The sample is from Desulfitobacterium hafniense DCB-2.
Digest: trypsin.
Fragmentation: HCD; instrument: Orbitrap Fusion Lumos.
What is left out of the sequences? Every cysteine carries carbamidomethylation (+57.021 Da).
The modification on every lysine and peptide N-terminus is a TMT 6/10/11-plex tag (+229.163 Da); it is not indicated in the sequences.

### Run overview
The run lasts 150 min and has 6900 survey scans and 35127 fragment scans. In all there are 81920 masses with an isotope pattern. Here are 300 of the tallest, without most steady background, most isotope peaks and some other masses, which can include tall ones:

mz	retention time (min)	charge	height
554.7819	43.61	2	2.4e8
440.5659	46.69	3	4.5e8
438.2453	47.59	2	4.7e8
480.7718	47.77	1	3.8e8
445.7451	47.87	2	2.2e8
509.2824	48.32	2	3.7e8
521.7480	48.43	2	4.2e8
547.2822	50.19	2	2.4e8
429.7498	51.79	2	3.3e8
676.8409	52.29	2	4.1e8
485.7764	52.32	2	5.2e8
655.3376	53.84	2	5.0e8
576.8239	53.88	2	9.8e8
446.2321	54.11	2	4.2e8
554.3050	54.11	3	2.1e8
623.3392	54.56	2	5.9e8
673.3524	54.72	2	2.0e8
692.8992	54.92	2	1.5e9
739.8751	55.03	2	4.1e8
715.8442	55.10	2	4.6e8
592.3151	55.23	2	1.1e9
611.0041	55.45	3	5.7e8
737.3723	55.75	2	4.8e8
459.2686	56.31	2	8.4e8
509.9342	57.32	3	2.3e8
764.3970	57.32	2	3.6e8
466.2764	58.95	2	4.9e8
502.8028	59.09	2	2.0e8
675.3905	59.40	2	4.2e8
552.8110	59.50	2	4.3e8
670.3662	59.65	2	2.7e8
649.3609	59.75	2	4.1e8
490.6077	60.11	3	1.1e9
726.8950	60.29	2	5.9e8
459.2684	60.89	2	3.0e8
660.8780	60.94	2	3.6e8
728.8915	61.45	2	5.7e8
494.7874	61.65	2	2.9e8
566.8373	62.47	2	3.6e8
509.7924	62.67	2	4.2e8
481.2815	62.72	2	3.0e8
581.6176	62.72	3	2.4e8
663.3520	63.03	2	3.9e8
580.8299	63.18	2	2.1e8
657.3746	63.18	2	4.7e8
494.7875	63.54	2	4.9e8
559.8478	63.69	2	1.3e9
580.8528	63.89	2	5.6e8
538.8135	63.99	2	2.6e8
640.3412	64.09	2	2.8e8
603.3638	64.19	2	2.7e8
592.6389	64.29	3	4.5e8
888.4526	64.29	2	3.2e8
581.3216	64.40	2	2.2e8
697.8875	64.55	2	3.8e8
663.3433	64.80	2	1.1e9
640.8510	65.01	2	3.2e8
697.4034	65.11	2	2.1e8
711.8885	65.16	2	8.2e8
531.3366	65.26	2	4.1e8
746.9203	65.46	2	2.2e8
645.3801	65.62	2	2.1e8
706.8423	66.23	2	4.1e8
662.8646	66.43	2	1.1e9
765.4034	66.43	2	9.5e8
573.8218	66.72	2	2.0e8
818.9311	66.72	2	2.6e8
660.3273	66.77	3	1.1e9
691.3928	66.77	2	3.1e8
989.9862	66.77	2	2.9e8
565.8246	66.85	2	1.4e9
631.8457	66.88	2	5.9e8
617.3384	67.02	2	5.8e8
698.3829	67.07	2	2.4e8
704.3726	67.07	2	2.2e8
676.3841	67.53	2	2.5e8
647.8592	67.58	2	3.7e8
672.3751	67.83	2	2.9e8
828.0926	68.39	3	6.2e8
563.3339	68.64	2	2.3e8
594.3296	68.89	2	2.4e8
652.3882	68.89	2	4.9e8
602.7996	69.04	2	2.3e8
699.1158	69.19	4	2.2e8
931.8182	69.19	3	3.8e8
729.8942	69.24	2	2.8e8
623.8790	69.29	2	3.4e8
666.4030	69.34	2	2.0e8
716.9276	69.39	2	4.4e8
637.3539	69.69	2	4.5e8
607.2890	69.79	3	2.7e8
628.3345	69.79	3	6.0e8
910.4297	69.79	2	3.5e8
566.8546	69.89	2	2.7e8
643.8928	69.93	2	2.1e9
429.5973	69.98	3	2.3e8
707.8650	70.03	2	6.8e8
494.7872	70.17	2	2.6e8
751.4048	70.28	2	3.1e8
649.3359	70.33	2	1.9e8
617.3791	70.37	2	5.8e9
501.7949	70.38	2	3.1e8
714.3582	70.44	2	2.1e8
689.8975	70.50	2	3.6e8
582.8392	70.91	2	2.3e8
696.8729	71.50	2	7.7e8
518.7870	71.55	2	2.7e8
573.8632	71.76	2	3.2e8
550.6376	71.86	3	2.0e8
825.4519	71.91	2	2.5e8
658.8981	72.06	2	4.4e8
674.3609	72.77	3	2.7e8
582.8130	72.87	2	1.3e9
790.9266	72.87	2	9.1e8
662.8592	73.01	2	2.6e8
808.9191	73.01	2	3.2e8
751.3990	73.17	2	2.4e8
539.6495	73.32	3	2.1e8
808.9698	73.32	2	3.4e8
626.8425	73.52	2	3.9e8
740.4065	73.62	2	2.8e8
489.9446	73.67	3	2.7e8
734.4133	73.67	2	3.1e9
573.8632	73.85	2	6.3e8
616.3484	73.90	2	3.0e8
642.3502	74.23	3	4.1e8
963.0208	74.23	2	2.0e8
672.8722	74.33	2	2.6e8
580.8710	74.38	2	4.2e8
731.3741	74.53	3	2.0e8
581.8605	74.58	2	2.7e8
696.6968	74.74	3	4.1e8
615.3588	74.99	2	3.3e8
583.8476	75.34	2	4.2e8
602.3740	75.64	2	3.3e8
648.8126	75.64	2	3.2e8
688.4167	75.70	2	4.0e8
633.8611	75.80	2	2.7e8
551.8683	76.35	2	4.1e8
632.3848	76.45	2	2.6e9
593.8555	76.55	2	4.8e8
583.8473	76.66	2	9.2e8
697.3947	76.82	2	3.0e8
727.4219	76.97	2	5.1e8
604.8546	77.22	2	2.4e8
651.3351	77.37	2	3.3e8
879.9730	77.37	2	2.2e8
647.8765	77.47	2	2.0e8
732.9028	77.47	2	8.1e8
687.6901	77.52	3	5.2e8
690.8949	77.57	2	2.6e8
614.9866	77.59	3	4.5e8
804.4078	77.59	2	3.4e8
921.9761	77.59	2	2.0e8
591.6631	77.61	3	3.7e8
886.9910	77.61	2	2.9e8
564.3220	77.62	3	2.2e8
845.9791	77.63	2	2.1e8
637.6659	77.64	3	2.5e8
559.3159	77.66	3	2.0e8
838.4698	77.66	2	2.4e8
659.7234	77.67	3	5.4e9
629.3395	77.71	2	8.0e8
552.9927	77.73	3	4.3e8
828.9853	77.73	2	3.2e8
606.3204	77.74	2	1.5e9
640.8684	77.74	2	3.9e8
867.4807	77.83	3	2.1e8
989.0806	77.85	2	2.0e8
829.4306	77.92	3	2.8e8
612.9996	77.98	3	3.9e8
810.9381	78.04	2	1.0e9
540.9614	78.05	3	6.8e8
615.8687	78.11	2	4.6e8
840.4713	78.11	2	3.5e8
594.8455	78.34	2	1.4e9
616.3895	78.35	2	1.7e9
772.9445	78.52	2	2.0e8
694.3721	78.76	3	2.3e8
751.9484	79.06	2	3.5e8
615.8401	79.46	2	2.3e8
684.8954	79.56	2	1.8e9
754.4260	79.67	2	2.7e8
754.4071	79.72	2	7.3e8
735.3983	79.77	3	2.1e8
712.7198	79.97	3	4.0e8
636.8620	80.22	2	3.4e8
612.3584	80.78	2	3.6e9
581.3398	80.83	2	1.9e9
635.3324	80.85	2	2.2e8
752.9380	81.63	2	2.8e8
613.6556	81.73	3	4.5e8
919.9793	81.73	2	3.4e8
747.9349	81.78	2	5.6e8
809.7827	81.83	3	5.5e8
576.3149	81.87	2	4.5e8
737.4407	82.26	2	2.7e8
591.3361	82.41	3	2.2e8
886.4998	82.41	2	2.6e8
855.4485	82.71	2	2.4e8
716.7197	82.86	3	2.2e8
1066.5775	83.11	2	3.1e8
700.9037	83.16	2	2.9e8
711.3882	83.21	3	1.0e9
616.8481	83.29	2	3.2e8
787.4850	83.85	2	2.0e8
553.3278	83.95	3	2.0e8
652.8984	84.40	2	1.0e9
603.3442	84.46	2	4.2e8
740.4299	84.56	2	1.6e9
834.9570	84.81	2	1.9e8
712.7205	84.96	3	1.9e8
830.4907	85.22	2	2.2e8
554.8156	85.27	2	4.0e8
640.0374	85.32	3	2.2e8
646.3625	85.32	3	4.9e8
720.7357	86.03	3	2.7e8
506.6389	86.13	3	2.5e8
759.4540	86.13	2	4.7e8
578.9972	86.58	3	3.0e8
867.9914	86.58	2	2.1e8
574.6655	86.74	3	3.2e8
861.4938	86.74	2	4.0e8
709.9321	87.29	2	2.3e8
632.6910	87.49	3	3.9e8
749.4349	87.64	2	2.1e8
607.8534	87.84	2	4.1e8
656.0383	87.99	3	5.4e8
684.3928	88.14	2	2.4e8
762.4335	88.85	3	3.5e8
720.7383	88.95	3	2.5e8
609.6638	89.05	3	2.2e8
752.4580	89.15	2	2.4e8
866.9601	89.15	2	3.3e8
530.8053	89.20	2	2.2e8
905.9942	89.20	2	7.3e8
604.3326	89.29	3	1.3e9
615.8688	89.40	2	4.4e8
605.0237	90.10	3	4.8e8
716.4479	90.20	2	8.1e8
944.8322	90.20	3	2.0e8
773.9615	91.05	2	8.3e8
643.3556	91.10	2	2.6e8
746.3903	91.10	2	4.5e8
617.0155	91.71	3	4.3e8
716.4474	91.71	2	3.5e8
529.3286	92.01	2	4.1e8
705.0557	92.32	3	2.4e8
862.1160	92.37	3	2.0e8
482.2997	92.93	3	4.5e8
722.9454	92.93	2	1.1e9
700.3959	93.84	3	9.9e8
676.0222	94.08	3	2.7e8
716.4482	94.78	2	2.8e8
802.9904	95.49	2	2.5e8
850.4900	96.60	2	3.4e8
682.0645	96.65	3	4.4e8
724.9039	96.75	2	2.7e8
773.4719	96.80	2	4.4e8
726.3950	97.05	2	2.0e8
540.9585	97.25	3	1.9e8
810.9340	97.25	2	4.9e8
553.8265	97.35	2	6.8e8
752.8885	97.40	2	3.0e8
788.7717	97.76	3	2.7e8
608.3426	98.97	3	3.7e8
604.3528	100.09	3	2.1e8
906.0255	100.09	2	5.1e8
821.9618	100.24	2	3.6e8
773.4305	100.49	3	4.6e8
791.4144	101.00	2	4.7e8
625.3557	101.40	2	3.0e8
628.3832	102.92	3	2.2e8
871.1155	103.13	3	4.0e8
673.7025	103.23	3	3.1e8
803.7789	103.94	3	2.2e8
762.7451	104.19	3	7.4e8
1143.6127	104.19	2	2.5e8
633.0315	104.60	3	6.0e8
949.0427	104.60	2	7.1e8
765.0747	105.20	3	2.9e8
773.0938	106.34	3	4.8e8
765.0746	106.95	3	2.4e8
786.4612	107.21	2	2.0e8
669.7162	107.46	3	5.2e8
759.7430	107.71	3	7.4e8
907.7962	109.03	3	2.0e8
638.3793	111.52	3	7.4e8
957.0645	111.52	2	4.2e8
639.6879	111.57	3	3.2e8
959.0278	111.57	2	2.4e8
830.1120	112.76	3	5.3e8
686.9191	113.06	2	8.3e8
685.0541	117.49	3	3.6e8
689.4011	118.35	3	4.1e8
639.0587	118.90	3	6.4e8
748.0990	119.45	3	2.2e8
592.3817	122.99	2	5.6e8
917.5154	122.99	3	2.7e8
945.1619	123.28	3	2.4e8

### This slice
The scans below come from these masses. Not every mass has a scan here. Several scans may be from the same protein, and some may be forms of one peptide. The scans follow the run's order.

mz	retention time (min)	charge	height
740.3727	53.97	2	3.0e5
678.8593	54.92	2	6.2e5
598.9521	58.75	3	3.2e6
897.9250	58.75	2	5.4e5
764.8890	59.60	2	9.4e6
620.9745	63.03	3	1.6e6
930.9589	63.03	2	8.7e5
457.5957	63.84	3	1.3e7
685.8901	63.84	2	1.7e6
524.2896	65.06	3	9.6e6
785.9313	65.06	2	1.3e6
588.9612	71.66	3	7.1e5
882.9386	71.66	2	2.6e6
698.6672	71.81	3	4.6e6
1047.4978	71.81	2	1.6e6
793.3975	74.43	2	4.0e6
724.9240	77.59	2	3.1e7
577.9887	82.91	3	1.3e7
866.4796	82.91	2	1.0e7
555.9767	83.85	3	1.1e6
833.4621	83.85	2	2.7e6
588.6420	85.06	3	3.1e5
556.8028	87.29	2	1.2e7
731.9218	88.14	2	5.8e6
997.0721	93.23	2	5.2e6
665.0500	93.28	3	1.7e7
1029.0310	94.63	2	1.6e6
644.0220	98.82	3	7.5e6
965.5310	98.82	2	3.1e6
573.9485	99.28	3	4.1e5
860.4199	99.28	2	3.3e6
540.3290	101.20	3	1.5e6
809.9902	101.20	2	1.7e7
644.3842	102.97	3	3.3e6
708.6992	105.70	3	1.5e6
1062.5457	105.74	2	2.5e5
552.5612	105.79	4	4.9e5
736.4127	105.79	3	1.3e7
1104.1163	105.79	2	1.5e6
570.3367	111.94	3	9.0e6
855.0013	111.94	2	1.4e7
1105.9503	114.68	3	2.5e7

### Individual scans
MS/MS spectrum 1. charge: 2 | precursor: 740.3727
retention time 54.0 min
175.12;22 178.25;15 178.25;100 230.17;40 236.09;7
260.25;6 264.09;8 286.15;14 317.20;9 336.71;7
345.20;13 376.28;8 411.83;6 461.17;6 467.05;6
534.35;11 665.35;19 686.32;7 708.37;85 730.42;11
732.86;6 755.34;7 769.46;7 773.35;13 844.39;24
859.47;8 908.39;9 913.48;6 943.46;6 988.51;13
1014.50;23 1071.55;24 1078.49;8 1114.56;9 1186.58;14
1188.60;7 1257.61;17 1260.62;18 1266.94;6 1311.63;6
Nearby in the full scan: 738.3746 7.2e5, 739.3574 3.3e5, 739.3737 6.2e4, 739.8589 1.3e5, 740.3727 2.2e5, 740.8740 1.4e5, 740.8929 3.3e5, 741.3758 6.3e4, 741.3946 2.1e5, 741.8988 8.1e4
Peptide candidates:
- DM[Oxidation]EESAVAVQR (highly likely)
Peak labels: 708.37 prec-CH4SO++ | 230.17 intact tag | 1071.55 y10-CH4SO | 844.39 b6-CH4SO | 1014.50 b8-CH4SO | 175.12 y1 | 286.15 y2-NH3 | 773.35 b5-CH4SO | 988.51 y9 | 345.20 b1 | 730.42 y7 | 317.20 a1 | 908.39 b6 | 1078.49 b8 | 859.47 y8 | 686.32 b4-CH4SO | 943.46 b7-CH4SO

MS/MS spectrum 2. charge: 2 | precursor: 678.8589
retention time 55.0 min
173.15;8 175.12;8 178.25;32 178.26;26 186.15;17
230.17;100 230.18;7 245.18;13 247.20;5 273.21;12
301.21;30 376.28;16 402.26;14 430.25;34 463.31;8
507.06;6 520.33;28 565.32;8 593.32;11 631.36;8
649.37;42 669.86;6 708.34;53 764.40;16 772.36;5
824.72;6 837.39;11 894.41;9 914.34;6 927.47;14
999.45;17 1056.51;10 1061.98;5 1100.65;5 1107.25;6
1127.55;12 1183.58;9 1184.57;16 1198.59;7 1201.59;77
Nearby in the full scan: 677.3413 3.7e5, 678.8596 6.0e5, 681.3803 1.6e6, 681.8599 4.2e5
Peptide candidates:
- AEYDEGSK (almost certain)
Peak labels: 230.17 intact tag | 708.34 b4 | 649.37 y4 | 430.25 b2 | 301.21 b1 | 520.33 y3 | 764.40 y5 | 376.28 y1 | 927.47 y6 | 402.26 a2 | 273.21 a1 | 837.39 b5 | 593.32 b3 | 1056.51 y7 | 894.41 b6 | 631.36 y4-H2O | 565.32 a3 | 463.31 y2 | 669.86 prec-H2O++

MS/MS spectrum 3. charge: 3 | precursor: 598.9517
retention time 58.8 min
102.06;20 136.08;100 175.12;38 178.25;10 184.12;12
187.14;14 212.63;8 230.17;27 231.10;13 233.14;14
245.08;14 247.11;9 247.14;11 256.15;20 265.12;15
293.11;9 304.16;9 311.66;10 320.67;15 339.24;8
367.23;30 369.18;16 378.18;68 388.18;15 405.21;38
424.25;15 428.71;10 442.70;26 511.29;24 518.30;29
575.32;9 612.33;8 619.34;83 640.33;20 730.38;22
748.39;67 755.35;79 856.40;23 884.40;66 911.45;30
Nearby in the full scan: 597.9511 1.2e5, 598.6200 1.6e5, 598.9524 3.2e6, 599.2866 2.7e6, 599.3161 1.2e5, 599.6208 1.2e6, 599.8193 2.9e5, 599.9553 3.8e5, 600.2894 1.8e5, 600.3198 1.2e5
Peptide candidates:
- HGSEDEYETLTER (almost certain)
Peak labels: 136.08 immonium Y | 619.34 y5 | 755.35 b5 | 378.18 b5++ | 748.39 y6 | 884.40 b6 | 175.12 y1 | 405.21 y3 | 367.23 b1 | 911.45 y7 | 518.30 y4 | 230.17 intact tag | 442.70 b6++ | 511.29 b3 | 856.40 a6 | 730.38 y6-H2O | 256.15 b3++ | 640.33 b4 | 102.06 immonium E | 369.18 b5-H2O++ | 388.18 y3-NH3 | 424.25 b2 | 320.67 b4++ | 265.12 internal-EY-CO | 245.08 internal-ED | 231.10 internal-ET | 184.12 b1++ | 247.14 b3-H2O++ | 311.66 b4-H2O++ | 304.16 y2 | 293.11 internal-EY | 612.33 a4 | 339.24 a1 | 212.63 b2++

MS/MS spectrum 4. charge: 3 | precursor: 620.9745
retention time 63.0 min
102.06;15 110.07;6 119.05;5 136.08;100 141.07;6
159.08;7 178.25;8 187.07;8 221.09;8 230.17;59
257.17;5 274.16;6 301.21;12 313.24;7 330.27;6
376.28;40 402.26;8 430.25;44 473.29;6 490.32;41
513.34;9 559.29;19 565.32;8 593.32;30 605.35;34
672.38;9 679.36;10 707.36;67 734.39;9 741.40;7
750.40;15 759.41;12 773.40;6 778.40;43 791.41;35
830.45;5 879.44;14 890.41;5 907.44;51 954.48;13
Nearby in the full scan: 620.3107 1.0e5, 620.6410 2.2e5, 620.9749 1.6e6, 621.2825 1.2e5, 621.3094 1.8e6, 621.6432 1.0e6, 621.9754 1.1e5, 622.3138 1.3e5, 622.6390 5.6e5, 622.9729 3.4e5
Peptide candidates:
- AEYNAEYGEDNK (almost certain)
Peak labels: 136.08 immonium Y | 707.36 b4 | 230.17 intact tag | 907.44 b6 | 430.25 b2 | 778.40 b5 | 490.32 y2 | 376.28 y1 | 791.41 y5 | 605.35 y3 | 593.32 b3 | 750.40 a5 | 102.06 immonium E | 879.44 a6 | 954.48 y6 | 301.21 b1 | 679.36 a4 | 734.39 y4 | 221.09 internal-YG | 565.32 a3 | 187.07 internal-GE | 402.26 a2 | 159.08 internal-GE-CO | 773.40 y5-H2O | 473.29 y2-NH3 | 890.41 b6-NH3

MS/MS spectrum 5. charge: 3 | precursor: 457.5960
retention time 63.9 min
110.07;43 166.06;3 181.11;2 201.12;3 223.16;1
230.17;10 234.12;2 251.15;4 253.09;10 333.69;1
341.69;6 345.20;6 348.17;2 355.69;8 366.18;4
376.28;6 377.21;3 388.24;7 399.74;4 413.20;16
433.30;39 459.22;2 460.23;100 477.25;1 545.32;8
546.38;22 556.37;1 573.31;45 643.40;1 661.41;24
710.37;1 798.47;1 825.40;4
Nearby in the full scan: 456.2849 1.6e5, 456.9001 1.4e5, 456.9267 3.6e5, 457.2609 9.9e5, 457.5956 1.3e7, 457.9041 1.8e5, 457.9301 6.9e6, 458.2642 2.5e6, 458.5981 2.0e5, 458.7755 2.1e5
Peptide candidates:
- DDIHDIGK (almost certain)
Peak labels: 460.23 b2 | 573.31 b3 | 110.07 immonium H | 433.30 y2 | 661.41 y4 | 546.38 y3 | 413.20 b5++ | 230.17 intact tag | 253.09 internal-HD | 355.69 b4++ | 545.32 a3 | 345.20 b1 | 376.28 y1 | 366.18 internal-DIH | 251.15 internal-IH | 399.74 y5++ | 825.40 b5 | 223.16 internal-IH-CO | 643.40 y4-H2O | 710.37 b4 | 798.47 y5

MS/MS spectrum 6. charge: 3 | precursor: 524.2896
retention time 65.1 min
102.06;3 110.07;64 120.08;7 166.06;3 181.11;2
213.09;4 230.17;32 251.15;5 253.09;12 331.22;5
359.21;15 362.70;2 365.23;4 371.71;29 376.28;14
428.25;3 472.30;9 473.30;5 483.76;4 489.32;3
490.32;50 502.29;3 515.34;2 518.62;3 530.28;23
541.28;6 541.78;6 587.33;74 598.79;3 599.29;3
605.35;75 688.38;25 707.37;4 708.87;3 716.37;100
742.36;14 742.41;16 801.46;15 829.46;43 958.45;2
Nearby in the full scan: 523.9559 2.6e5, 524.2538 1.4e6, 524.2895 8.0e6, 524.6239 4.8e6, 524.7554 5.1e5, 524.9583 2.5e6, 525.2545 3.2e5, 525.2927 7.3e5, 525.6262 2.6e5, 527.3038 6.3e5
Peptide candidates:
- ELDELHDNK (almost certain)
Peak labels: 716.37 b4 | 605.35 y3 | 587.33 b3 | 110.07 immonium H | 490.32 y2 | 829.46 b5 | 230.17 intact tag | 371.71 y4++ | 688.38 a4 | 742.41 y4 | 801.46 a5 | 359.21 b1 | 376.28 y1 | 253.09 internal-HD | 472.30 b2 | 541.78 y7-NH3++ | 541.28 b7++ | 251.15 internal-LH | 473.30 y2-NH3 | 331.22 a1 | 483.76 b6++ | 518.62 prec-NH3+++ | 102.06 immonium E | 428.25 y5++ | 362.70 y4-H2O++

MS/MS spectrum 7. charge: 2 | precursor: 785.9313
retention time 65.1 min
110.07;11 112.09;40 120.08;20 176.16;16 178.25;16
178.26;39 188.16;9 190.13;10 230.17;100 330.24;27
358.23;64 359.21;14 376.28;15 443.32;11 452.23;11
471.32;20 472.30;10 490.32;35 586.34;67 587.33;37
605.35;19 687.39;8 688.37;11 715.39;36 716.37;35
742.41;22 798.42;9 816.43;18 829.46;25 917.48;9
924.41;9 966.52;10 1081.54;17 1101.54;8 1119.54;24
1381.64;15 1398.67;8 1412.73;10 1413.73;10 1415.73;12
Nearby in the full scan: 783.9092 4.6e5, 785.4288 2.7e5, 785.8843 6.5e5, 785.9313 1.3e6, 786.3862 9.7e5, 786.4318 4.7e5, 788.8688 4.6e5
The same neutral mass as scan 6, at another charge and at about the same time. The peaks in common include that scan's b2, b3, b4, b5, y1, y2, y3 and y4.
Peptide candidates:
- ELDELHDNK (almost certain)
Peak labels: 230.17 intact tag | 587.33 b3 | 716.37 b4 | 490.32 y2 | 829.46 b5 | 742.41 y4 | 605.35 y3 | 1081.54 b7 | 376.28 y1 | 359.21 b1 | 688.37 a4 | 110.07 immonium H | 966.52 b6 | 472.30 b2

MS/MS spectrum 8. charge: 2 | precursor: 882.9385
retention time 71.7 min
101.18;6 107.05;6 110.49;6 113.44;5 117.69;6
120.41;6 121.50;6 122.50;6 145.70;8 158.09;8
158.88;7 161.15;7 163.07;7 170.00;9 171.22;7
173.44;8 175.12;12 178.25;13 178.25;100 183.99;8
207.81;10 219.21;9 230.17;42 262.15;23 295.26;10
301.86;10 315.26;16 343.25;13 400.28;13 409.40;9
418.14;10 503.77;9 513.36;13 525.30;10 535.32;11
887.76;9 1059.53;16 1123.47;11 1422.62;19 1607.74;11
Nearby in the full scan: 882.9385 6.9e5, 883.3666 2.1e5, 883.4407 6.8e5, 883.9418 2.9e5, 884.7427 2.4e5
Peptide candidates:
- IGIECQEVSEESR (highly likely)
Peak labels: 230.17 intact tag | 262.15 y2 | 1422.62 y12 | 1059.53 b7 | 315.26 a1 | 513.36 b3 | 343.25 b1 | 400.28 b2 | 175.12 y1 | 1123.47 y9 | 418.14 internal-ECQ | 158.09 y1-NH3

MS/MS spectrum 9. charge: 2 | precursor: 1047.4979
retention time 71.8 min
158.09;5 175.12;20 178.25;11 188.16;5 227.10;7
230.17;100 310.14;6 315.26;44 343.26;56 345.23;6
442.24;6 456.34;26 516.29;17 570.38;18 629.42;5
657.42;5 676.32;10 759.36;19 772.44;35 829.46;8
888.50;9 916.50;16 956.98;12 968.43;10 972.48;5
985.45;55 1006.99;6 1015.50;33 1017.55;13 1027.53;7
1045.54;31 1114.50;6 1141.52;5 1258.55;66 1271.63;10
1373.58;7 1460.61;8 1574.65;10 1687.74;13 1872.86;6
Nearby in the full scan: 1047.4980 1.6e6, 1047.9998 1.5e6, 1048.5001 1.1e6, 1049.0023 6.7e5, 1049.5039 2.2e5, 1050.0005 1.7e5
Peptide candidates:
- ILNSDGSEPEM[Oxidation]CGNGIR (almost certain)
Peak labels: 230.17 intact tag | 1258.55 y12-CH4SO | 343.26 b1 | 985.45 y9-CH4SO | 315.26 a1 | 772.44 b5 | 1015.50 prec-CH4SO++ | 1045.54 b8 | 456.34 b2 | 175.12 y1 | 759.36 y7-CH4SO | 570.38 b3 | 516.29 y5 | 916.50 b7 | 1687.74 y16-CH4SO | 1017.55 a8 | 676.32 y6 | 1574.65 y15-CH4SO | 1271.63 b10 | 888.50 a7 | 1460.61 y14-CH4SO | 829.46 b6 | 1027.53 b8-H2O | 1373.58 y13-CH4SO | 227.10 internal-EP | 345.23 y3 | 442.24 y4-NH3 | 1114.50 y10-CH4SO | 657.42 b4 | 629.42 a4 | 158.09 y1-NH3

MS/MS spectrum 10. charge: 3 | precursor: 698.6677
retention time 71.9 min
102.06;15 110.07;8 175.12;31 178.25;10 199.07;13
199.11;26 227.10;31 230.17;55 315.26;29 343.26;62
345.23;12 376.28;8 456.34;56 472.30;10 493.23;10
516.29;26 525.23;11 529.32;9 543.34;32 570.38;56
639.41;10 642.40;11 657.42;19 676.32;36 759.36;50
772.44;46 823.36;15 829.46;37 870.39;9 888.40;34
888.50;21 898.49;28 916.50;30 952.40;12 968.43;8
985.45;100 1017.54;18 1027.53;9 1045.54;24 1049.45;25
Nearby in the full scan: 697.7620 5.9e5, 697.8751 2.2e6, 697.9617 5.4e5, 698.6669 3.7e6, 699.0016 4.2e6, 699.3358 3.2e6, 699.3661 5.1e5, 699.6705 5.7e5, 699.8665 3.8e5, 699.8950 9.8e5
Same neutral mass as scan 9, at another charge and at about the same time. The peaks in common include scan 9's b5, b6, b7, b8, y1, y3, y5 and y6.
Peptide candidates:
- ILNSDGSEPEM[Oxidation]CGNGIR (almost certain)
Peak labels: 985.45 y9-CH4SO | 343.26 b1 | 570.38 b3 | 456.34 b2 | 230.17 intact tag | 759.36 y7-CH4SO | 772.44 b5 | 829.46 b6 | 676.32 y6 | 888.40 y8-CH4SO | 175.12 y1 | 227.10 internal-EP | 916.50 b7 | 315.26 a1 | 898.49 b7-H2O | 199.11 internal-EP-CO | 516.29 y5 | 1049.45 y9 | 1045.54 b8 | 888.50 a7 | 657.42 b4 | 1017.54 a8 | 823.36 y7 | 102.06 immonium E | 345.23 y3 | 952.40 y8 | 525.23 y9++ | 493.23 y9-CH4SO++ | 639.41 b4-H2O | 1027.53 b8-H2O

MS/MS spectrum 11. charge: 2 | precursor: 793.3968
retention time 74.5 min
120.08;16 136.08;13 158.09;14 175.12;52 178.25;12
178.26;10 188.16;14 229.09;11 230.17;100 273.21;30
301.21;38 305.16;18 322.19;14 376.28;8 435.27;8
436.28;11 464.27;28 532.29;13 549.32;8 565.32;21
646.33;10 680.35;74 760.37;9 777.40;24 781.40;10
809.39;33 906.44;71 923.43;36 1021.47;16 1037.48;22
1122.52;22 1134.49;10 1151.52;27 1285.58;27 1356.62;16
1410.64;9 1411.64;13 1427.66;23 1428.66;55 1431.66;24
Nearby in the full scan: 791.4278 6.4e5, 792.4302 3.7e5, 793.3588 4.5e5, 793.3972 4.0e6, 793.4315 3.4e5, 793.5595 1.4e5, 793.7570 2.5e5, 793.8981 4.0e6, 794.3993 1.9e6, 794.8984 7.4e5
Peptide candidates:
- AYTDENNNLFR (almost certain)
Peak labels: 230.17 intact tag | 680.35 b4 | 906.44 y7 | 175.12 y1 | 301.21 b1 | 923.43 b6 | 809.39 b5 | 273.21 a1 | 464.27 b2 | 1151.52 b8 | 1285.58 y10 | 777.40 y6 | 1122.52 y9 | 1037.48 b7 | 565.32 b3 | 305.16 y2-NH3 | 1021.47 y8 | 120.08 immonium F | 158.09 y1-NH3 | 322.19 y2 | 136.08 immonium Y | 532.29 y4-NH3 | 229.09 internal-NN | 436.28 a2 | 1134.49 b8-NH3 | 646.33 y5-NH3 | 781.40 a5 | 760.37 y6-NH3 | 435.27 y3 | 549.32 y4

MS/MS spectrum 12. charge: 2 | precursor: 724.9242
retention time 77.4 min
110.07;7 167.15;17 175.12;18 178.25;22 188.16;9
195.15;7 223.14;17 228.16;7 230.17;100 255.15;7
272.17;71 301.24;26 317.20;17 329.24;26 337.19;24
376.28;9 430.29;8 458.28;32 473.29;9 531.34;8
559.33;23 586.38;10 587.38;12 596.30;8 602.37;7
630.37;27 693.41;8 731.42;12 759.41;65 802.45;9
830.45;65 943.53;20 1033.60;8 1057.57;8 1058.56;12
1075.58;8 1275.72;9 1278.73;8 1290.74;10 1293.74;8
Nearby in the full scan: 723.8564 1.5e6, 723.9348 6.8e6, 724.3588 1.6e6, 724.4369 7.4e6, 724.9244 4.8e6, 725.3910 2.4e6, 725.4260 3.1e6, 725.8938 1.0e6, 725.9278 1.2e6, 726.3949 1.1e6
Peptide candidates: unassigned

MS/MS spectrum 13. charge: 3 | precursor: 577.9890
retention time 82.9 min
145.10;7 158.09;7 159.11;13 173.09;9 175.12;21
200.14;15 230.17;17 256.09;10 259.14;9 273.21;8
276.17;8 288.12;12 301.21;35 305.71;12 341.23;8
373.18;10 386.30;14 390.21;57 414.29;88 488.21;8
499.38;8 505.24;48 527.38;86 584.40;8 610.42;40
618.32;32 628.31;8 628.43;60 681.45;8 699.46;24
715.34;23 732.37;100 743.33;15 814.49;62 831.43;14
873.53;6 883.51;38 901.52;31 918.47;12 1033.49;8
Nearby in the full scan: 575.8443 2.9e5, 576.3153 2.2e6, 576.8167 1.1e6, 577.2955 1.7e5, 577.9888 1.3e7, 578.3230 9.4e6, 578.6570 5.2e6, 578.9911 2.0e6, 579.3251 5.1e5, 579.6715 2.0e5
Peptide candidates:
- AIITADSVNIDNTR (almost certain)
Peak labels: 732.37 y6 | 414.29 b2 | 527.38 b3 | 814.49 b6 | 628.43 b4 | 390.21 y3 | 505.24 y4 | 610.42 b4-H2O | 883.51 b7-H2O | 301.21 b1 | 618.32 y5 | 901.52 b7 | 699.46 b5 | 715.34 y6-NH3 | 175.12 y1 | 230.17 intact tag | 831.43 y7 | 386.30 a2 | 288.12 internal-TAD | 918.47 y8 | 373.18 y3-NH3 | 173.09 internal-TA | 259.14 y2-NH3 | 499.38 a3 | 1033.49 y9 | 273.21 a1 | 276.17 y2 | 681.45 b5-H2O | 488.21 y4-NH3 | 145.10 internal-TA-CO | 158.09 y1-NH3 | 873.53 a7

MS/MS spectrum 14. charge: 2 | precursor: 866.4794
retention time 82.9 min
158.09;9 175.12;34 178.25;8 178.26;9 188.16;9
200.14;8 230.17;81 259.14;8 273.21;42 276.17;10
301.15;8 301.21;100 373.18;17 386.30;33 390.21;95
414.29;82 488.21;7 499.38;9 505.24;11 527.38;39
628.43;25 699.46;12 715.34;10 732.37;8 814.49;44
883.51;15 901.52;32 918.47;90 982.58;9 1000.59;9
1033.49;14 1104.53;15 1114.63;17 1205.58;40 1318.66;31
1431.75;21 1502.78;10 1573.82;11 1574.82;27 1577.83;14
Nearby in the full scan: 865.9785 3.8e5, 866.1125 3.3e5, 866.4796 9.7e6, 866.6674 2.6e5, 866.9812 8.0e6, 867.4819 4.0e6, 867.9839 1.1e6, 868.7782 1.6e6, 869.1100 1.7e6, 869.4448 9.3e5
The same neutral mass as scan 13, in a different charge state and at about the same time. Shared peaks include that scan's b7, y1, y2, y3, y4, y6, y8 and y9.
Peptide candidates:
- AIITADSVNIDNTR (almost certain)
Peak labels: 301.21 b1 | 390.21 y3 | 918.47 y8 | 414.29 b2 | 230.17 intact tag | 814.49 b6 | 273.21 a1 | 1205.58 y11 | 527.38 b3 | 175.12 y1 | 386.30 a2 | 901.52 b7 | 1318.66 y12 | 628.43 b4 | 1431.75 y13 | 373.18 y3-NH3 | 1114.63 b9 | 883.51 b7-H2O | 1104.53 y10 | 1033.49 y9 | 699.46 b5 | 505.24 y4 | 276.17 y2 | 715.34 y6-NH3 | 499.38 a3 | 1000.59 b8 | 982.58 b8-H2O | 158.09 y1-NH3 | 259.14 y2-NH3 | 301.15 internal-SVN | 732.37 y6 | 488.21 y4-NH3

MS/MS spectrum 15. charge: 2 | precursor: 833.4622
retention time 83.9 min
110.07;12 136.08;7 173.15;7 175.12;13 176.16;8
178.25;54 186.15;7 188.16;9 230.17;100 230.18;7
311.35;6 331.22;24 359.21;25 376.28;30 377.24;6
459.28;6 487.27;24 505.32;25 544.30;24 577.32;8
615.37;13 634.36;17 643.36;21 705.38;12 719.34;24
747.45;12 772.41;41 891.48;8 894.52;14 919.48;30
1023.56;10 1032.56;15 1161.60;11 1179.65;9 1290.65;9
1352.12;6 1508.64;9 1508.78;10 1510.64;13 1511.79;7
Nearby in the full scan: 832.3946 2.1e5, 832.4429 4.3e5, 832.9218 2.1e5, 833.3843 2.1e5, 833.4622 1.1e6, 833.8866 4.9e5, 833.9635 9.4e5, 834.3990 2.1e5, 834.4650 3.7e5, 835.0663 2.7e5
Peptide candidates:
- EQGVEFIEEK (almost certain)
Peak labels: 230.17 intact tag | 772.41 b5 | 919.48 b6 | 376.28 y1 | 505.32 y2 | 359.21 b1 | 544.30 b3 | 487.27 b2 | 331.22 a1 | 643.36 b4 | 634.36 y3 | 1032.56 b7 | 894.52 y5 | 615.37 a4 | 747.45 y4 | 1161.60 b8 | 1023.56 y6 | 1179.65 y8 | 1290.65 b9 | 891.48 a6 | 459.28 a2

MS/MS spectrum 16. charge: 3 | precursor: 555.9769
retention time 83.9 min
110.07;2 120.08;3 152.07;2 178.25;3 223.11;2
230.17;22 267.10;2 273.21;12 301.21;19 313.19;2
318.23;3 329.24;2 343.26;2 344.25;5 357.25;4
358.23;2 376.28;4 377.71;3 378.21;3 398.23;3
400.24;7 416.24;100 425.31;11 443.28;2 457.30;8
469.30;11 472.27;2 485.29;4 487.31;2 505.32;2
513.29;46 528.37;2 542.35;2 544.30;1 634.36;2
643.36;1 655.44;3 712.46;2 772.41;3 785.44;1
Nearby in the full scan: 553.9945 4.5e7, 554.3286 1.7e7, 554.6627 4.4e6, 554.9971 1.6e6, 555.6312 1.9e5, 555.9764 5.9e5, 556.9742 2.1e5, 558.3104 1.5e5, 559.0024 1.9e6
Same neutral mass as scan 15, in a different charge state and at about the same time. The peaks in common include scan 15's b3, b4, b5, y1, y2 and y3.
Peptide candidates:
- EQGVEFIEEK (highly likely)
Peak labels: 230.17 intact tag | 376.28 y1 | 772.41 b5 | 120.08 immonium F | 487.31 y2-H2O | 634.36 y3 | 505.32 y2 | 643.36 b4 | 544.30 b3

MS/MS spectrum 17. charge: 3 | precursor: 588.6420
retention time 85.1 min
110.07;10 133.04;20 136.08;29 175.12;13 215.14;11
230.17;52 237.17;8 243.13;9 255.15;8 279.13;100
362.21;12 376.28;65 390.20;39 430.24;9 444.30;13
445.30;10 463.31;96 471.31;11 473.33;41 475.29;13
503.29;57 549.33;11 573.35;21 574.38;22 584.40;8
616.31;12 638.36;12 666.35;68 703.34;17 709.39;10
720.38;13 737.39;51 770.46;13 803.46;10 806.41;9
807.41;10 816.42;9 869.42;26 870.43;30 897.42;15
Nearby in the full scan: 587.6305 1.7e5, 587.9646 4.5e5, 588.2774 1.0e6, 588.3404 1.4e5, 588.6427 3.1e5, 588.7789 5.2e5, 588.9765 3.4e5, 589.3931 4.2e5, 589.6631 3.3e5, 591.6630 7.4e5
Peptide candidates:
- TLEM[Oxidation]LDLSGEASPR (highly likely)
Peak labels: 230.17 intact tag | 573.35 b3 | 703.34 y7 | 720.38 b4 | 444.30 b2 | 175.12 y1 | 616.31 y6 | 430.24 y4 | 816.42 y8 | 255.15 y2-NH3

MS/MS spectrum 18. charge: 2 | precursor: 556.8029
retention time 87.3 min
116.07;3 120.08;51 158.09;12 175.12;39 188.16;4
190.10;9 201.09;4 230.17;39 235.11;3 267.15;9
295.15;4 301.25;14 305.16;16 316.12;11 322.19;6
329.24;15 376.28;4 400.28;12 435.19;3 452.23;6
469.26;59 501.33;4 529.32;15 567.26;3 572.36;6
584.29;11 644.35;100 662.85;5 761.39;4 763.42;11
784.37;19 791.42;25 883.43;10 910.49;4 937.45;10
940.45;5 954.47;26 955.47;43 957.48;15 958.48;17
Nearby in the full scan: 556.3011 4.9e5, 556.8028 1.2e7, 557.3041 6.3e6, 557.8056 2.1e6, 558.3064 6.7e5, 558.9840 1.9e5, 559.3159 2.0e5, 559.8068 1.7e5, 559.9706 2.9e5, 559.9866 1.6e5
Peptide candidates:
- VAEDFFR (almost certain)
Peak labels: 644.35 b4 | 469.26 y3 | 120.08 immonium F | 175.12 y1 | 230.17 intact tag | 791.42 b5 | 784.37 y6 | 305.16 y2-NH3 | 329.24 b1 | 529.32 b3 | 301.25 a1 | 158.09 y1-NH3 | 400.28 b2 | 316.12 internal-AED | 584.29 y4 | 763.42 a5 | 267.15 internal-FF-CO | 322.19 y2 | 452.23 y3-NH3 | 501.33 a3 | 201.09 internal-AE | 295.15 internal-FF | 567.26 y4-NH3

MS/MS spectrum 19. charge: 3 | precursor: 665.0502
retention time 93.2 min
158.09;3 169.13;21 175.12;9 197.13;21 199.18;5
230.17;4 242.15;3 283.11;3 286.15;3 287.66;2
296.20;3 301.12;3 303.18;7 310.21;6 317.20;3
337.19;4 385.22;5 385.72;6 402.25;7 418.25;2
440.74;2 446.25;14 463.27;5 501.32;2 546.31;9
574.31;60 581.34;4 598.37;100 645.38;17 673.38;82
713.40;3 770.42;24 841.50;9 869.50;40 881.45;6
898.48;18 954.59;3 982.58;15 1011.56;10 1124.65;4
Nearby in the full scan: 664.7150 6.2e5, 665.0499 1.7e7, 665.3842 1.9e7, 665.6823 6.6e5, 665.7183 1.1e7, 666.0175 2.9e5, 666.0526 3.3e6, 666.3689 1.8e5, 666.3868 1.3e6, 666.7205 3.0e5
Peptide candidates:
- SEQVPVLIQGDPVVGAR (almost certain)
Peak labels: 598.37 y6 | 673.38 b4 | 574.31 b3 | 869.50 b6 | 770.42 b5 | 169.13 internal-VP-CO | 197.13 internal-VP | 898.48 y9 | 645.38 a4 | 982.58 b7 | 446.25 b2 | 1011.56 y10 | 546.31 a3 | 175.12 y1 | 841.50 a6 | 402.25 y4 | 303.18 y3 | 310.21 internal-PVL | 881.45 y9-NH3 | 385.22 y4-NH3 | 581.34 y6-NH3 | 1124.65 y11 | 230.17 intact tag | 296.20 internal-VPV | 286.15 y3-NH3 | 713.40 y7 | 317.20 b1 | 301.12 internal-QGD | 158.09 y1-NH3 | 242.15 internal-IQ | 954.59 a7 | 418.25 a2 | 440.74 y9-H2O++ | 501.32 y5

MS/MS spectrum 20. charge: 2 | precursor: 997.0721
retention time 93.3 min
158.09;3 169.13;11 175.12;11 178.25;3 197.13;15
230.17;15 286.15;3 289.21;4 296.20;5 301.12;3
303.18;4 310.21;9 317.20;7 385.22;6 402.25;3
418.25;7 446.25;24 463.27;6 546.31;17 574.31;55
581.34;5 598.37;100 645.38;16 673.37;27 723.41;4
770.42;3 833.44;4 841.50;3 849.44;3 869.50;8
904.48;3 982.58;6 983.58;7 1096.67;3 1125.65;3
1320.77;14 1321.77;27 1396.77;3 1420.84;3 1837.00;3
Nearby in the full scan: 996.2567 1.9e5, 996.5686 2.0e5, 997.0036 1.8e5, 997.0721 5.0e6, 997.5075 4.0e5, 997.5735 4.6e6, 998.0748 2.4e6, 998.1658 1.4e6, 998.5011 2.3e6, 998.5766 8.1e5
The same neutral mass as scan 19, in a different charge state and at about the same time. Shared peaks include that scan's b4, b5, b6, b7, y1, y3, y4 and y6.
Peptide candidates:
- SEQVPVLIQGDPVVGAR (almost certain)
Peak labels: 598.37 y6 | 574.31 b3 | 673.37 b4 | 446.25 b2 | 546.31 a3 | 645.38 a4 | 197.13 internal-VP | 230.17 intact tag | 1320.77 y13 | 175.12 y1 | 169.13 internal-VP-CO | 310.21 internal-PVL | 869.50 b6 | 317.20 b1 | 418.25 a2 | 983.58 b7 M+1 | 982.58 b7 | 385.22 y4-NH3 | 581.34 y6-NH3 | 296.20 internal-VPV | 303.18 y3 | 289.21 a1 | 286.15 y3-NH3 | 770.42 b5 | 301.12 internal-QGD | 158.09 y1-NH3 | 841.50 a6 | 402.25 y4

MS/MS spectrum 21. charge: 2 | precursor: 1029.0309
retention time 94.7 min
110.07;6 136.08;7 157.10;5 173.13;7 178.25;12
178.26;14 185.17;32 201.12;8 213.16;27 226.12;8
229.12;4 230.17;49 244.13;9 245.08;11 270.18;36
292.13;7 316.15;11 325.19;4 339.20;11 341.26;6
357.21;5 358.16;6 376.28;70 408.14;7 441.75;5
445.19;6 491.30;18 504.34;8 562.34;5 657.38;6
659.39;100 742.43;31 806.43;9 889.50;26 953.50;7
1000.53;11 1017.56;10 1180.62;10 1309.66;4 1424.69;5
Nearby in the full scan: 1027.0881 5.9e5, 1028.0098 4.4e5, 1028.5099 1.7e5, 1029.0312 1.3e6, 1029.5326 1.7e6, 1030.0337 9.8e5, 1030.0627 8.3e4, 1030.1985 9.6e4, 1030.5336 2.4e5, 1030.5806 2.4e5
Peptide candidates: not identified

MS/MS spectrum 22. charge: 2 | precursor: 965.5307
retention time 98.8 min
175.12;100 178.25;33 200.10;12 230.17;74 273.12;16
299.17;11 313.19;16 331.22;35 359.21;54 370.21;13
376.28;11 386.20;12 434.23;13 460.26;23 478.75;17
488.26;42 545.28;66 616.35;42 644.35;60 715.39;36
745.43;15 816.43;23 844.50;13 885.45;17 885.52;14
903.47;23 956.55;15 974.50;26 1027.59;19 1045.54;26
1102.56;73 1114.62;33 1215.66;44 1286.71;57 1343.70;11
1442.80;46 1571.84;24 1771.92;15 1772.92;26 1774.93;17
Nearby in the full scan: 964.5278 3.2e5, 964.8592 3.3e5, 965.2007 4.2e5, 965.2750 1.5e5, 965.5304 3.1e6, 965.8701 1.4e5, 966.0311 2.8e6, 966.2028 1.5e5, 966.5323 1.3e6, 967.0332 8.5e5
Peptide candidates:
- EEGVATSAAGIQAILDR (almost certain)
Peak labels: 175.12 y1 | 230.17 intact tag | 1102.56 b10 | 545.28 b3 | 644.35 b4 | 1286.71 y13 | 359.21 b1 | 1442.80 y15 | 616.35 a4 | 488.26 b2 | 715.39 b5 | 331.22 a1 | 1114.62 y11 | 974.50 b8 | 1045.54 b9 | 1571.84 y16 | 816.43 b6 | 460.26 a2 | 903.47 b7 | 1027.59 y10 | 885.45 b7-H2O | 313.19 internal-IQA | 273.12 y2-NH3 | 956.55 y9 | 885.52 y8 | 370.21 internal-AGIQ | 386.20 y3-NH3 | 200.10 internal-QA | 1343.70 b12 | 299.17 internal-GIQ

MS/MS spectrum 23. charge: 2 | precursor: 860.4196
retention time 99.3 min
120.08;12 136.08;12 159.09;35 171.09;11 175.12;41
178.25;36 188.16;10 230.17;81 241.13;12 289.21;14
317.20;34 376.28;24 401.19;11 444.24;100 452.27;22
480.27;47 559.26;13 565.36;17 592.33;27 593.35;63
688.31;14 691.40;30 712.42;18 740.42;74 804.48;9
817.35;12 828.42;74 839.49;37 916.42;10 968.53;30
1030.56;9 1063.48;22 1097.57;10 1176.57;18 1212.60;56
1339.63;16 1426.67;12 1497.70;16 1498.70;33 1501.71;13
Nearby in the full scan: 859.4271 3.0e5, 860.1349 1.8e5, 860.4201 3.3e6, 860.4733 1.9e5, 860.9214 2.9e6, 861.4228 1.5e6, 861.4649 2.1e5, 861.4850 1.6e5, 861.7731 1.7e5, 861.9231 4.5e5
Peptide candidates:
- SYLFVEEDWM[Oxidation]R (almost certain)
Peak labels: 444.24 y3-CH4SO | 230.17 intact tag | 828.42 prec-CH4SO++ | 740.42 b4 | 593.35 b3 | 1212.60 b8 | 480.27 b2 | 175.12 y1 | 839.49 b5 | 159.09 immonium W | 317.20 b1 | 968.53 b6 | 1063.48 y8-CH4SO | 452.27 a2 | 712.42 a4 | 1176.57 y9-CH4SO | 565.36 a3 | 1339.63 y10-CH4SO | 289.21 a1 | 688.31 y5-CH4SO | 559.26 y4-CH4SO | 120.08 immonium F | 817.35 y6-CH4SO | 136.08 immonium Y | 916.42 y7-CH4SO | 1097.57 b7

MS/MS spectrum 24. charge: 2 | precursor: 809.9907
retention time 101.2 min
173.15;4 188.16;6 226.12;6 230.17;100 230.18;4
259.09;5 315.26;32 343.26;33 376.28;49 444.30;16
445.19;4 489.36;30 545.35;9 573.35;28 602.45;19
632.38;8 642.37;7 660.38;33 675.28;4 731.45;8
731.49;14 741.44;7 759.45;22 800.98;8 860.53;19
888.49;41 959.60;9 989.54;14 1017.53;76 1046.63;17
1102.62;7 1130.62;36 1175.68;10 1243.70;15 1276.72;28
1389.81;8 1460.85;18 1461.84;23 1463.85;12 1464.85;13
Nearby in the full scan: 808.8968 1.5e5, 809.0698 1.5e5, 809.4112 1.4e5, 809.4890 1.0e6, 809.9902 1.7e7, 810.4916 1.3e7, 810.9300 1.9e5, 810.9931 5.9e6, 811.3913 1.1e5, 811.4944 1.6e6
Peptide candidates:
- ITESVEEIIK (almost certain)
Peak labels: 230.17 intact tag | 1017.53 b7 | 376.28 y1 | 888.49 b6 | 1130.62 b8 | 343.26 b1 | 660.38 b4 | 315.26 a1 | 489.36 y2 | 1276.72 y9 | 573.35 b3 | 759.45 b5 | 602.45 y3 | 860.53 y5 | 1046.63 y7 | 444.30 b2 | 1243.70 b9 | 989.54 a7 | 731.49 y4 | 1175.68 y8 | 545.35 a3 | 959.60 y6 | 731.45 a5 | 632.38 a4 | 800.98 prec-H2O++ | 741.44 b5-H2O | 1102.62 a8 | 642.37 b4-H2O | 259.09 internal-EE | 445.19 internal-ESVE

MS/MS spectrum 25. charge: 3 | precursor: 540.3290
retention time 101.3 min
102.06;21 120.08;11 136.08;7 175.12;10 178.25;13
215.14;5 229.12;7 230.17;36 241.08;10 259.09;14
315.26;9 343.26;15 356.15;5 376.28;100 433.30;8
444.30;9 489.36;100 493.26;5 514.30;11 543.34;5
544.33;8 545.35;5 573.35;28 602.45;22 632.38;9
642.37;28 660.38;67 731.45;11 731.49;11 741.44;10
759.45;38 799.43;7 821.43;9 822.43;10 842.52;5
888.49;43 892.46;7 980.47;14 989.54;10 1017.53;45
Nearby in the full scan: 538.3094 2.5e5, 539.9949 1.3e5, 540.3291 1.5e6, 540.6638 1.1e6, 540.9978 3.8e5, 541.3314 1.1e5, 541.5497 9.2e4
The same neutral mass as scan 24, at another charge and at about the same time. Recurring here: scan 24's b4, b5, b6, b7, y1, y2, y3 and y4.
Peptide candidates:
- ITESVEEIIK (almost certain)
Peak labels: 489.36 y2 | 376.28 y1 | 660.38 b4 | 1017.53 b7 | 888.49 b6 | 759.45 b5 | 230.17 intact tag | 642.37 b4-H2O | 573.35 b3 | 602.45 y3 | 102.06 immonium E | 343.26 b1 | 259.09 internal-EE | 731.49 y4 | 731.45 a5 | 741.44 b5-H2O | 241.08 internal-EE-H2O | 989.54 a7 | 315.26 a1 | 444.30 b2 | 632.38 a4 | 229.12 internal-VE | 545.35 a3 | 842.52 y5-H2O

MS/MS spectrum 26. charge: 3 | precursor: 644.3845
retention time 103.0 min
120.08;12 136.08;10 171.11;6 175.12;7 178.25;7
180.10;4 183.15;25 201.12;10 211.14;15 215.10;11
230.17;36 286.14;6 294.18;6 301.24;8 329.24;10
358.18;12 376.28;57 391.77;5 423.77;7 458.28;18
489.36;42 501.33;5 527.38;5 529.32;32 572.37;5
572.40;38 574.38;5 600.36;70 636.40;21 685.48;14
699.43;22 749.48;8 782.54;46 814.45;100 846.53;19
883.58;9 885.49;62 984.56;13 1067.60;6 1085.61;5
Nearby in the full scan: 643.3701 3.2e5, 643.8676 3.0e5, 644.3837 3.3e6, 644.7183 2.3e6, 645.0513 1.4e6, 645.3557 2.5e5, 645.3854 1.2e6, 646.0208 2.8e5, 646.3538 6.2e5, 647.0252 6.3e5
Peptide candidates:
- VEAAVDAVTPLM[Oxidation]IK (almost certain)
Peak labels: 814.45 b6 | 600.36 b4 | 885.49 b7 | 376.28 y1 | 782.54 y5-CH4SO | 489.36 y2 | 572.40 y3-CH4SO | 230.17 intact tag | 529.32 b3 | 183.15 internal-PL-CO | 699.43 b5 | 636.40 y3 | 846.53 y5 | 458.28 b2 | 211.14 internal-PL | 685.48 y4-CH4SO | 984.56 b8 | 358.18 internal-PLM[Oxidation] | 215.10 internal-VD | 329.24 b1 | 201.12 internal-VT | 883.58 y6-CH4SO | 301.24 a1 | 749.48 y4 | 423.77 y5++ | 1067.60 b9-H2O | 286.14 internal-AVD | 171.11 internal-AV | 572.37 a4 | 1085.61 b9 | 501.33 a3 | 391.77 y5-CH4SO++

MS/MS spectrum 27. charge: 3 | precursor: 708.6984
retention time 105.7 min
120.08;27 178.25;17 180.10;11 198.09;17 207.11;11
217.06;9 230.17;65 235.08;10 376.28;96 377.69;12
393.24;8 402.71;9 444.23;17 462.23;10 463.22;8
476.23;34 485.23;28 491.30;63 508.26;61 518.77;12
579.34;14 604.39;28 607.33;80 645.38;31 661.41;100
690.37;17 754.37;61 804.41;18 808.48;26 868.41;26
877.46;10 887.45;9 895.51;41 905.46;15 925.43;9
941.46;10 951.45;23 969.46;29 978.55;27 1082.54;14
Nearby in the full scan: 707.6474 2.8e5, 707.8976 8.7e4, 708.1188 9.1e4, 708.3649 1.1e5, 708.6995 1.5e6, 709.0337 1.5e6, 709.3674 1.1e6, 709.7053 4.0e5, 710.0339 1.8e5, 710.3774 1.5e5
Peptide candidates:
- YDVM[Oxidation]NTLM[Oxidation]SFGLDK (almost certain)
Peak labels: 661.41 y4 | 376.28 y1 | 607.33 b3 | 230.17 intact tag | 491.30 y2 | 754.37 b4 | 508.26 b2 | 895.51 y6 | 969.46 b6 | 604.39 y3 | 978.55 y7-CH4SO | 120.08 immonium F | 868.41 b5 | 808.48 y5 | 951.45 b6-H2O | 804.41 b5-CH4SO | 690.37 b4-CH4SO | 905.46 b6-CH4SO | 1082.54 b7 | 579.34 a3 | 235.08 internal-M[Oxidation]S | 941.46 a6 | 217.06 internal-M[Oxidation]S-H2O | 393.24 b1

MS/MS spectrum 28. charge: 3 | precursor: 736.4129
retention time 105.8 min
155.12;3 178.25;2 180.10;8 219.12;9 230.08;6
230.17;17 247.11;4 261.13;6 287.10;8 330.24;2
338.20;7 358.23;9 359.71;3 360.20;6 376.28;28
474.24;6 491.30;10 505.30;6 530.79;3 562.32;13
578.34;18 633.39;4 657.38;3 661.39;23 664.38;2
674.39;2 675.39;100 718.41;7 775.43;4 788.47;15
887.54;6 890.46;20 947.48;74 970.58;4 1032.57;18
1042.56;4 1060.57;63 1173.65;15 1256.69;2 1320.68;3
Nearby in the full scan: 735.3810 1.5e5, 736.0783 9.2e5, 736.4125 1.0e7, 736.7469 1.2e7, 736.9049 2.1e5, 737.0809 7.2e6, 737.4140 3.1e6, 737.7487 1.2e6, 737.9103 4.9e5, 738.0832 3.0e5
Peptide candidates:
- QFGVGGDGLIM[Oxidation]VLPSDK (almost certain)
Peak labels: 675.39 y4 | 947.48 b8 | 1060.57 b9 | 376.28 y1 | 661.39 b4 | 890.46 b7 | 1032.57 a9 | 578.34 y3 | 230.17 intact tag | 788.47 y5 | 1173.65 b10 | 562.32 b3 | 491.30 y2 | 358.23 b1 | 219.12 internal-M[Oxidation]V-CO | 287.10 internal-GGDG | 718.41 b5 | 338.20 y4++ | 261.13 internal-IM[Oxidation] | 360.20 internal-IM[Oxidation]V | 505.30 b2 | 887.54 y6 | 230.08 internal-GGD | 633.39 a4 | 247.11 internal-M[Oxidation]V | 1042.56 b9-H2O | 970.58 y7-CH4SO | 775.43 b6 | 657.38 y4-H2O | 1320.68 b11 | 1256.69 b11-CH4SO | 330.24 a1

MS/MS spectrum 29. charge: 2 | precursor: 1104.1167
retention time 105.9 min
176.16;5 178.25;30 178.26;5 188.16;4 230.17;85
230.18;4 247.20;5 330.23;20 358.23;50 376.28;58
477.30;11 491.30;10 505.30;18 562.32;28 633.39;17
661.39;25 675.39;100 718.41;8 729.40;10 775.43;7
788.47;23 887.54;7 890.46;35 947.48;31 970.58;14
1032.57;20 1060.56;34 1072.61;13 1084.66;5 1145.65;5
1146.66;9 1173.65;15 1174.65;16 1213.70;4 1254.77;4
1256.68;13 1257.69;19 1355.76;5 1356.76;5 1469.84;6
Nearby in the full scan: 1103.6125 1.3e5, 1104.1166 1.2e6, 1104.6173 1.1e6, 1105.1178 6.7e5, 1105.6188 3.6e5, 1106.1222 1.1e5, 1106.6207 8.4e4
Same neutral mass as scan 28, in a different charge state and at about the same time. Shared peaks include that scan's b8, b9, b10, y1, y2, y4, y5 and y6.
Peptide candidates:
- QFGVGGDGLIM[Oxidation]VLPSDK (almost certain)
Peak labels: 675.39 y4 | 230.17 intact tag | 376.28 y1 | 358.23 b1 | 890.46 b7 | 1060.56 b9 | 947.48 b8 | 562.32 b3 | 661.39 b4 | 788.47 y5 | 330.23 a1 | 1032.57 a9 | 1257.69 b11-CH4SO M+1 | 505.30 b2 | 633.39 a4 | 1174.65 b10 M+1 | 1173.65 b10 | 970.58 y7-CH4SO | 1256.68 b11-CH4SO | 477.30 a2 | 491.30 y2 | 718.41 b5 | 775.43 b6 | 887.54 y6 | 1145.65 a10 | 1356.76 b12-CH4SO M+1 | 1355.76 b12-CH4SO

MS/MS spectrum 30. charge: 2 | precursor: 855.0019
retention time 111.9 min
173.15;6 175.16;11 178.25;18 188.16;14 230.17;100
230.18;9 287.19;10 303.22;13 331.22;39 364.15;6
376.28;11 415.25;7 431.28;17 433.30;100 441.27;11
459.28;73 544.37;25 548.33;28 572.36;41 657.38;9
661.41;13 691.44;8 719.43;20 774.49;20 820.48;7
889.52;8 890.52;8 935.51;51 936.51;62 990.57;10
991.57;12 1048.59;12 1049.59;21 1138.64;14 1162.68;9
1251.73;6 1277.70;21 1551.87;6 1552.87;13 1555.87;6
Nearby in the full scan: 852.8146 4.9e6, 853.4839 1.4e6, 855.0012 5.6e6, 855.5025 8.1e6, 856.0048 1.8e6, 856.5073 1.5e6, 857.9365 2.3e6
Peptide candidates:
- TQLFTDLIDGK (almost certain)
Peak labels: 230.17 intact tag | 433.30 y2 | 459.28 b2 | 935.51 b6 | 572.36 b3 | 331.22 b1 | 548.33 y3 | 544.37 a3 | 774.49 y5 | 719.43 b4 | 431.28 a2 | 303.22 a1 | 661.41 y4 | 1048.59 b7 | 991.57 y7 M+1 | 376.28 y1 | 441.27 b2-H2O | 990.57 y7 | 890.52 y6 M+1 | 889.52 y6 | 691.44 a4 | 820.48 b5 | 364.15 internal-FTD

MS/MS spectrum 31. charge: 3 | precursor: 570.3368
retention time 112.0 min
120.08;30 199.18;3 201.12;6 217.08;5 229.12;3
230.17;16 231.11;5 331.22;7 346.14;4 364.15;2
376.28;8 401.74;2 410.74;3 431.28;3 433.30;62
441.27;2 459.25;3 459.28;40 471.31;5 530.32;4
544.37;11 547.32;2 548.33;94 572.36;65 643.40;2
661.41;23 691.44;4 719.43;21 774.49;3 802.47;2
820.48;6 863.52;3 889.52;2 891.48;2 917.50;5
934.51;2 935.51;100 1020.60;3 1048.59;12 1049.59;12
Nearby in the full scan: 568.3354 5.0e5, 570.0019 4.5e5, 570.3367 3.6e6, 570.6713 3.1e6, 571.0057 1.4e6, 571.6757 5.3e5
Same neutral mass as scan 30, in a different charge state and at about the same time. Shared peaks include that scan's b6, b7, y1, y2, y3, y4, y5 and y6.
Peptide candidates:
- TQLFTDLIDGK (almost certain)
Peak labels: 935.51 b6 | 548.33 y3 | 572.36 b3 | 433.30 y2 | 459.28 b2 | 120.08 immonium F | 661.41 y4 | 719.43 b4 | 230.17 intact tag | 1049.59 b7 M+1 | 1048.59 b7 | 544.37 a3 | 376.28 y1 | 331.22 b1 | 201.12 internal-DL-CO | 820.48 b5 | 217.08 internal-TD | 917.50 b6-H2O | 530.32 y3-H2O | 691.44 a4 | 346.14 internal-FTD-H2O | 431.28 a2 | 229.12 internal-DL | 774.49 y5 | 1020.60 a7 | 364.15 internal-FTD | 441.27 b2-H2O | 802.47 b5-H2O | 889.52 y6 | 643.40 y4-H2O

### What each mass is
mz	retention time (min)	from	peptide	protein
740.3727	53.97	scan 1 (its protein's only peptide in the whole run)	DM[Oxidation]EESAVAVQR	Uncharacterized protein (B8FSM3) (rests on one peptide)
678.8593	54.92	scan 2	AEYDEGSK	Probable membrane transporter protein (B8G1D0)
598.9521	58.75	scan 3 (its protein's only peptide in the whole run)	HGSEDEYETLTER	Stage 0 sporulation protein A homolog (B8G148) (rests on one peptide)
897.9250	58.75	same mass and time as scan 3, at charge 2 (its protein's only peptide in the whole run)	HGSEDEYETLTER	Stage 0 sporulation protein A homolog (B8G148) (rests on one peptide)
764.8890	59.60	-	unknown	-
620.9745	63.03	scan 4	AEYNAEYGEDNK	Probable membrane transporter protein (B8G1D0)
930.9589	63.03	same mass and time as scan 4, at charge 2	AEYNAEYGEDNK	Probable membrane transporter protein (B8G1D0)
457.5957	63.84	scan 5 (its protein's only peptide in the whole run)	DDIHDIGK	Cobalamin B12-binding domain protein (B8FSA9) (rests on one peptide)
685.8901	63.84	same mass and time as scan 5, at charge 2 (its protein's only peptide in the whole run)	DDIHDIGK	Cobalamin B12-binding domain protein (B8FSA9) (rests on one peptide)
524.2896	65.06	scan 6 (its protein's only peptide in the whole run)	ELDELHDNK	Isoprenyl transferase (B8FRG1) (rests on one peptide)
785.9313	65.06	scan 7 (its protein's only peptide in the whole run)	ELDELHDNK	Isoprenyl transferase (B8FRG1) (rests on one peptide)
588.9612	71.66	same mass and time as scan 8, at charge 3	IGIECQEVSEESR	hisG
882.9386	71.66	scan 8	IGIECQEVSEESR	hisG
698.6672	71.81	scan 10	ILNSDGSEPEM[Oxidation]CGNGIR	dapF
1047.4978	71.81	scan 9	ILNSDGSEPEM[Oxidation]CGNGIR	dapF
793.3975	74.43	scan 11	AYTDENNNLFR	Uroporphyrinogen decarboxylase (URO-D) domain-containing protein (B8FSB3)
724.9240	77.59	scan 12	unknown	-
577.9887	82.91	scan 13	AIITADSVNIDNTR	Uroporphyrinogen decarboxylase (URO-D) domain-containing protein (B8FSB3)
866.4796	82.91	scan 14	AIITADSVNIDNTR	Uroporphyrinogen decarboxylase (URO-D) domain-containing protein (B8FSB3)
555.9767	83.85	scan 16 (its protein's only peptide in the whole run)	EQGVEFIEEK	DNA mismatch repair protein MutS domain protein (B8FQS5) (rests on one peptide)
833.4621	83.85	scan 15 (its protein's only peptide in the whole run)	EQGVEFIEEK	DNA mismatch repair protein MutS domain protein (B8FQS5) (rests on one peptide)
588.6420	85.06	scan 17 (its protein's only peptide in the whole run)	TLEM[Oxidation]LDLSGEASPR	tRNA-dihydrouridine synthase (B8FZE6) (rests on one peptide)
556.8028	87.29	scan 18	VAEDFFR	hisG
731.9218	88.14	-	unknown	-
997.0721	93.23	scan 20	SEQVPVLIQGDPVVGAR	dapF
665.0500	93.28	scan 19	SEQVPVLIQGDPVVGAR	dapF
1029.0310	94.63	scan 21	unknown	-
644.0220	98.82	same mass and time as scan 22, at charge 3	EEGVATSAAGIQAILDR	Dhaf_1244
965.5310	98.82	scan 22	EEGVATSAAGIQAILDR	Dhaf_1244
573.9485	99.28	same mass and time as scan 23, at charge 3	SYLFVEEDWM[Oxidation]R	Uroporphyrinogen decarboxylase (URO-D) domain-containing protein (B8FSB3)
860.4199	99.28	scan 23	SYLFVEEDWM[Oxidation]R	Uroporphyrinogen decarboxylase (URO-D) domain-containing protein (B8FSB3)
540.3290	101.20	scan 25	ITESVEEIIK	Dhaf_1244
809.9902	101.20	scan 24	ITESVEEIIK	Dhaf_1244
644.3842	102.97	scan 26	VEAAVDAVTPLM[Oxidation]IK	Uroporphyrinogen decarboxylase (URO-D) domain-containing protein (B8FSB3)
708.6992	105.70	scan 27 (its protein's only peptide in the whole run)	YDVM[Oxidation]NTLM[Oxidation]SFGLDK	menG (rests on one peptide)
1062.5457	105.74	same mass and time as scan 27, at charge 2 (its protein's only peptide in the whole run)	YDVM[Oxidation]NTLM[Oxidation]SFGLDK	menG (rests on one peptide)
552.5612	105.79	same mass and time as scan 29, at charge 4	QFGVGGDGLIM[Oxidation]VLPSDK	dapF
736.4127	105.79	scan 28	QFGVGGDGLIM[Oxidation]VLPSDK	dapF
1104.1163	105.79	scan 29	QFGVGGDGLIM[Oxidation]VLPSDK	dapF
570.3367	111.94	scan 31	TQLFTDLIDGK	Uroporphyrinogen decarboxylase (URO-D) domain-containing protein (B8FSB3)
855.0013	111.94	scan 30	TQLFTDLIDGK	Uroporphyrinogen decarboxylase (URO-D) domain-containing protein (B8FSB3)
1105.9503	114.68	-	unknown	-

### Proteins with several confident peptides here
- Scans 2 and 4: 2 peptides of Probable membrane transporter protein (Dhaf_3160, B8G1D0). These scans cover residues 413-432 of its 443 residues.
- Scans 8 and 18: 2 peptides of ATP phosphoribosyltransferase (hisG, B8FP18). These scans cover residues 26-38 and 133-139 of its 223 residues.
- Scans 9, 10, 19, 20, 28 and 29: 3 peptides of Diaminopimelate epimerase (dapF, B8FSD4). These scans cover residues 40-56, 63-79 and 130-146 of its 283 residues.
- Scans 11, 13, 14, 23, 26, 30 and 31: 5 peptides of Uroporphyrinogen decarboxylase (URO-D) domain-containing protein (Dhaf_3885, B8FSB3). These scans cover residues 9-19, 149-159, 208-221, 271-281 and 356-369 of its 381 residues.
- Scans 22, 24 and 25: 2 peptides of Acetaldehyde dehydrogenase (Dhaf_1244, B8G186). These scans cover residues 51-67 and 222-231 of its 297 residues.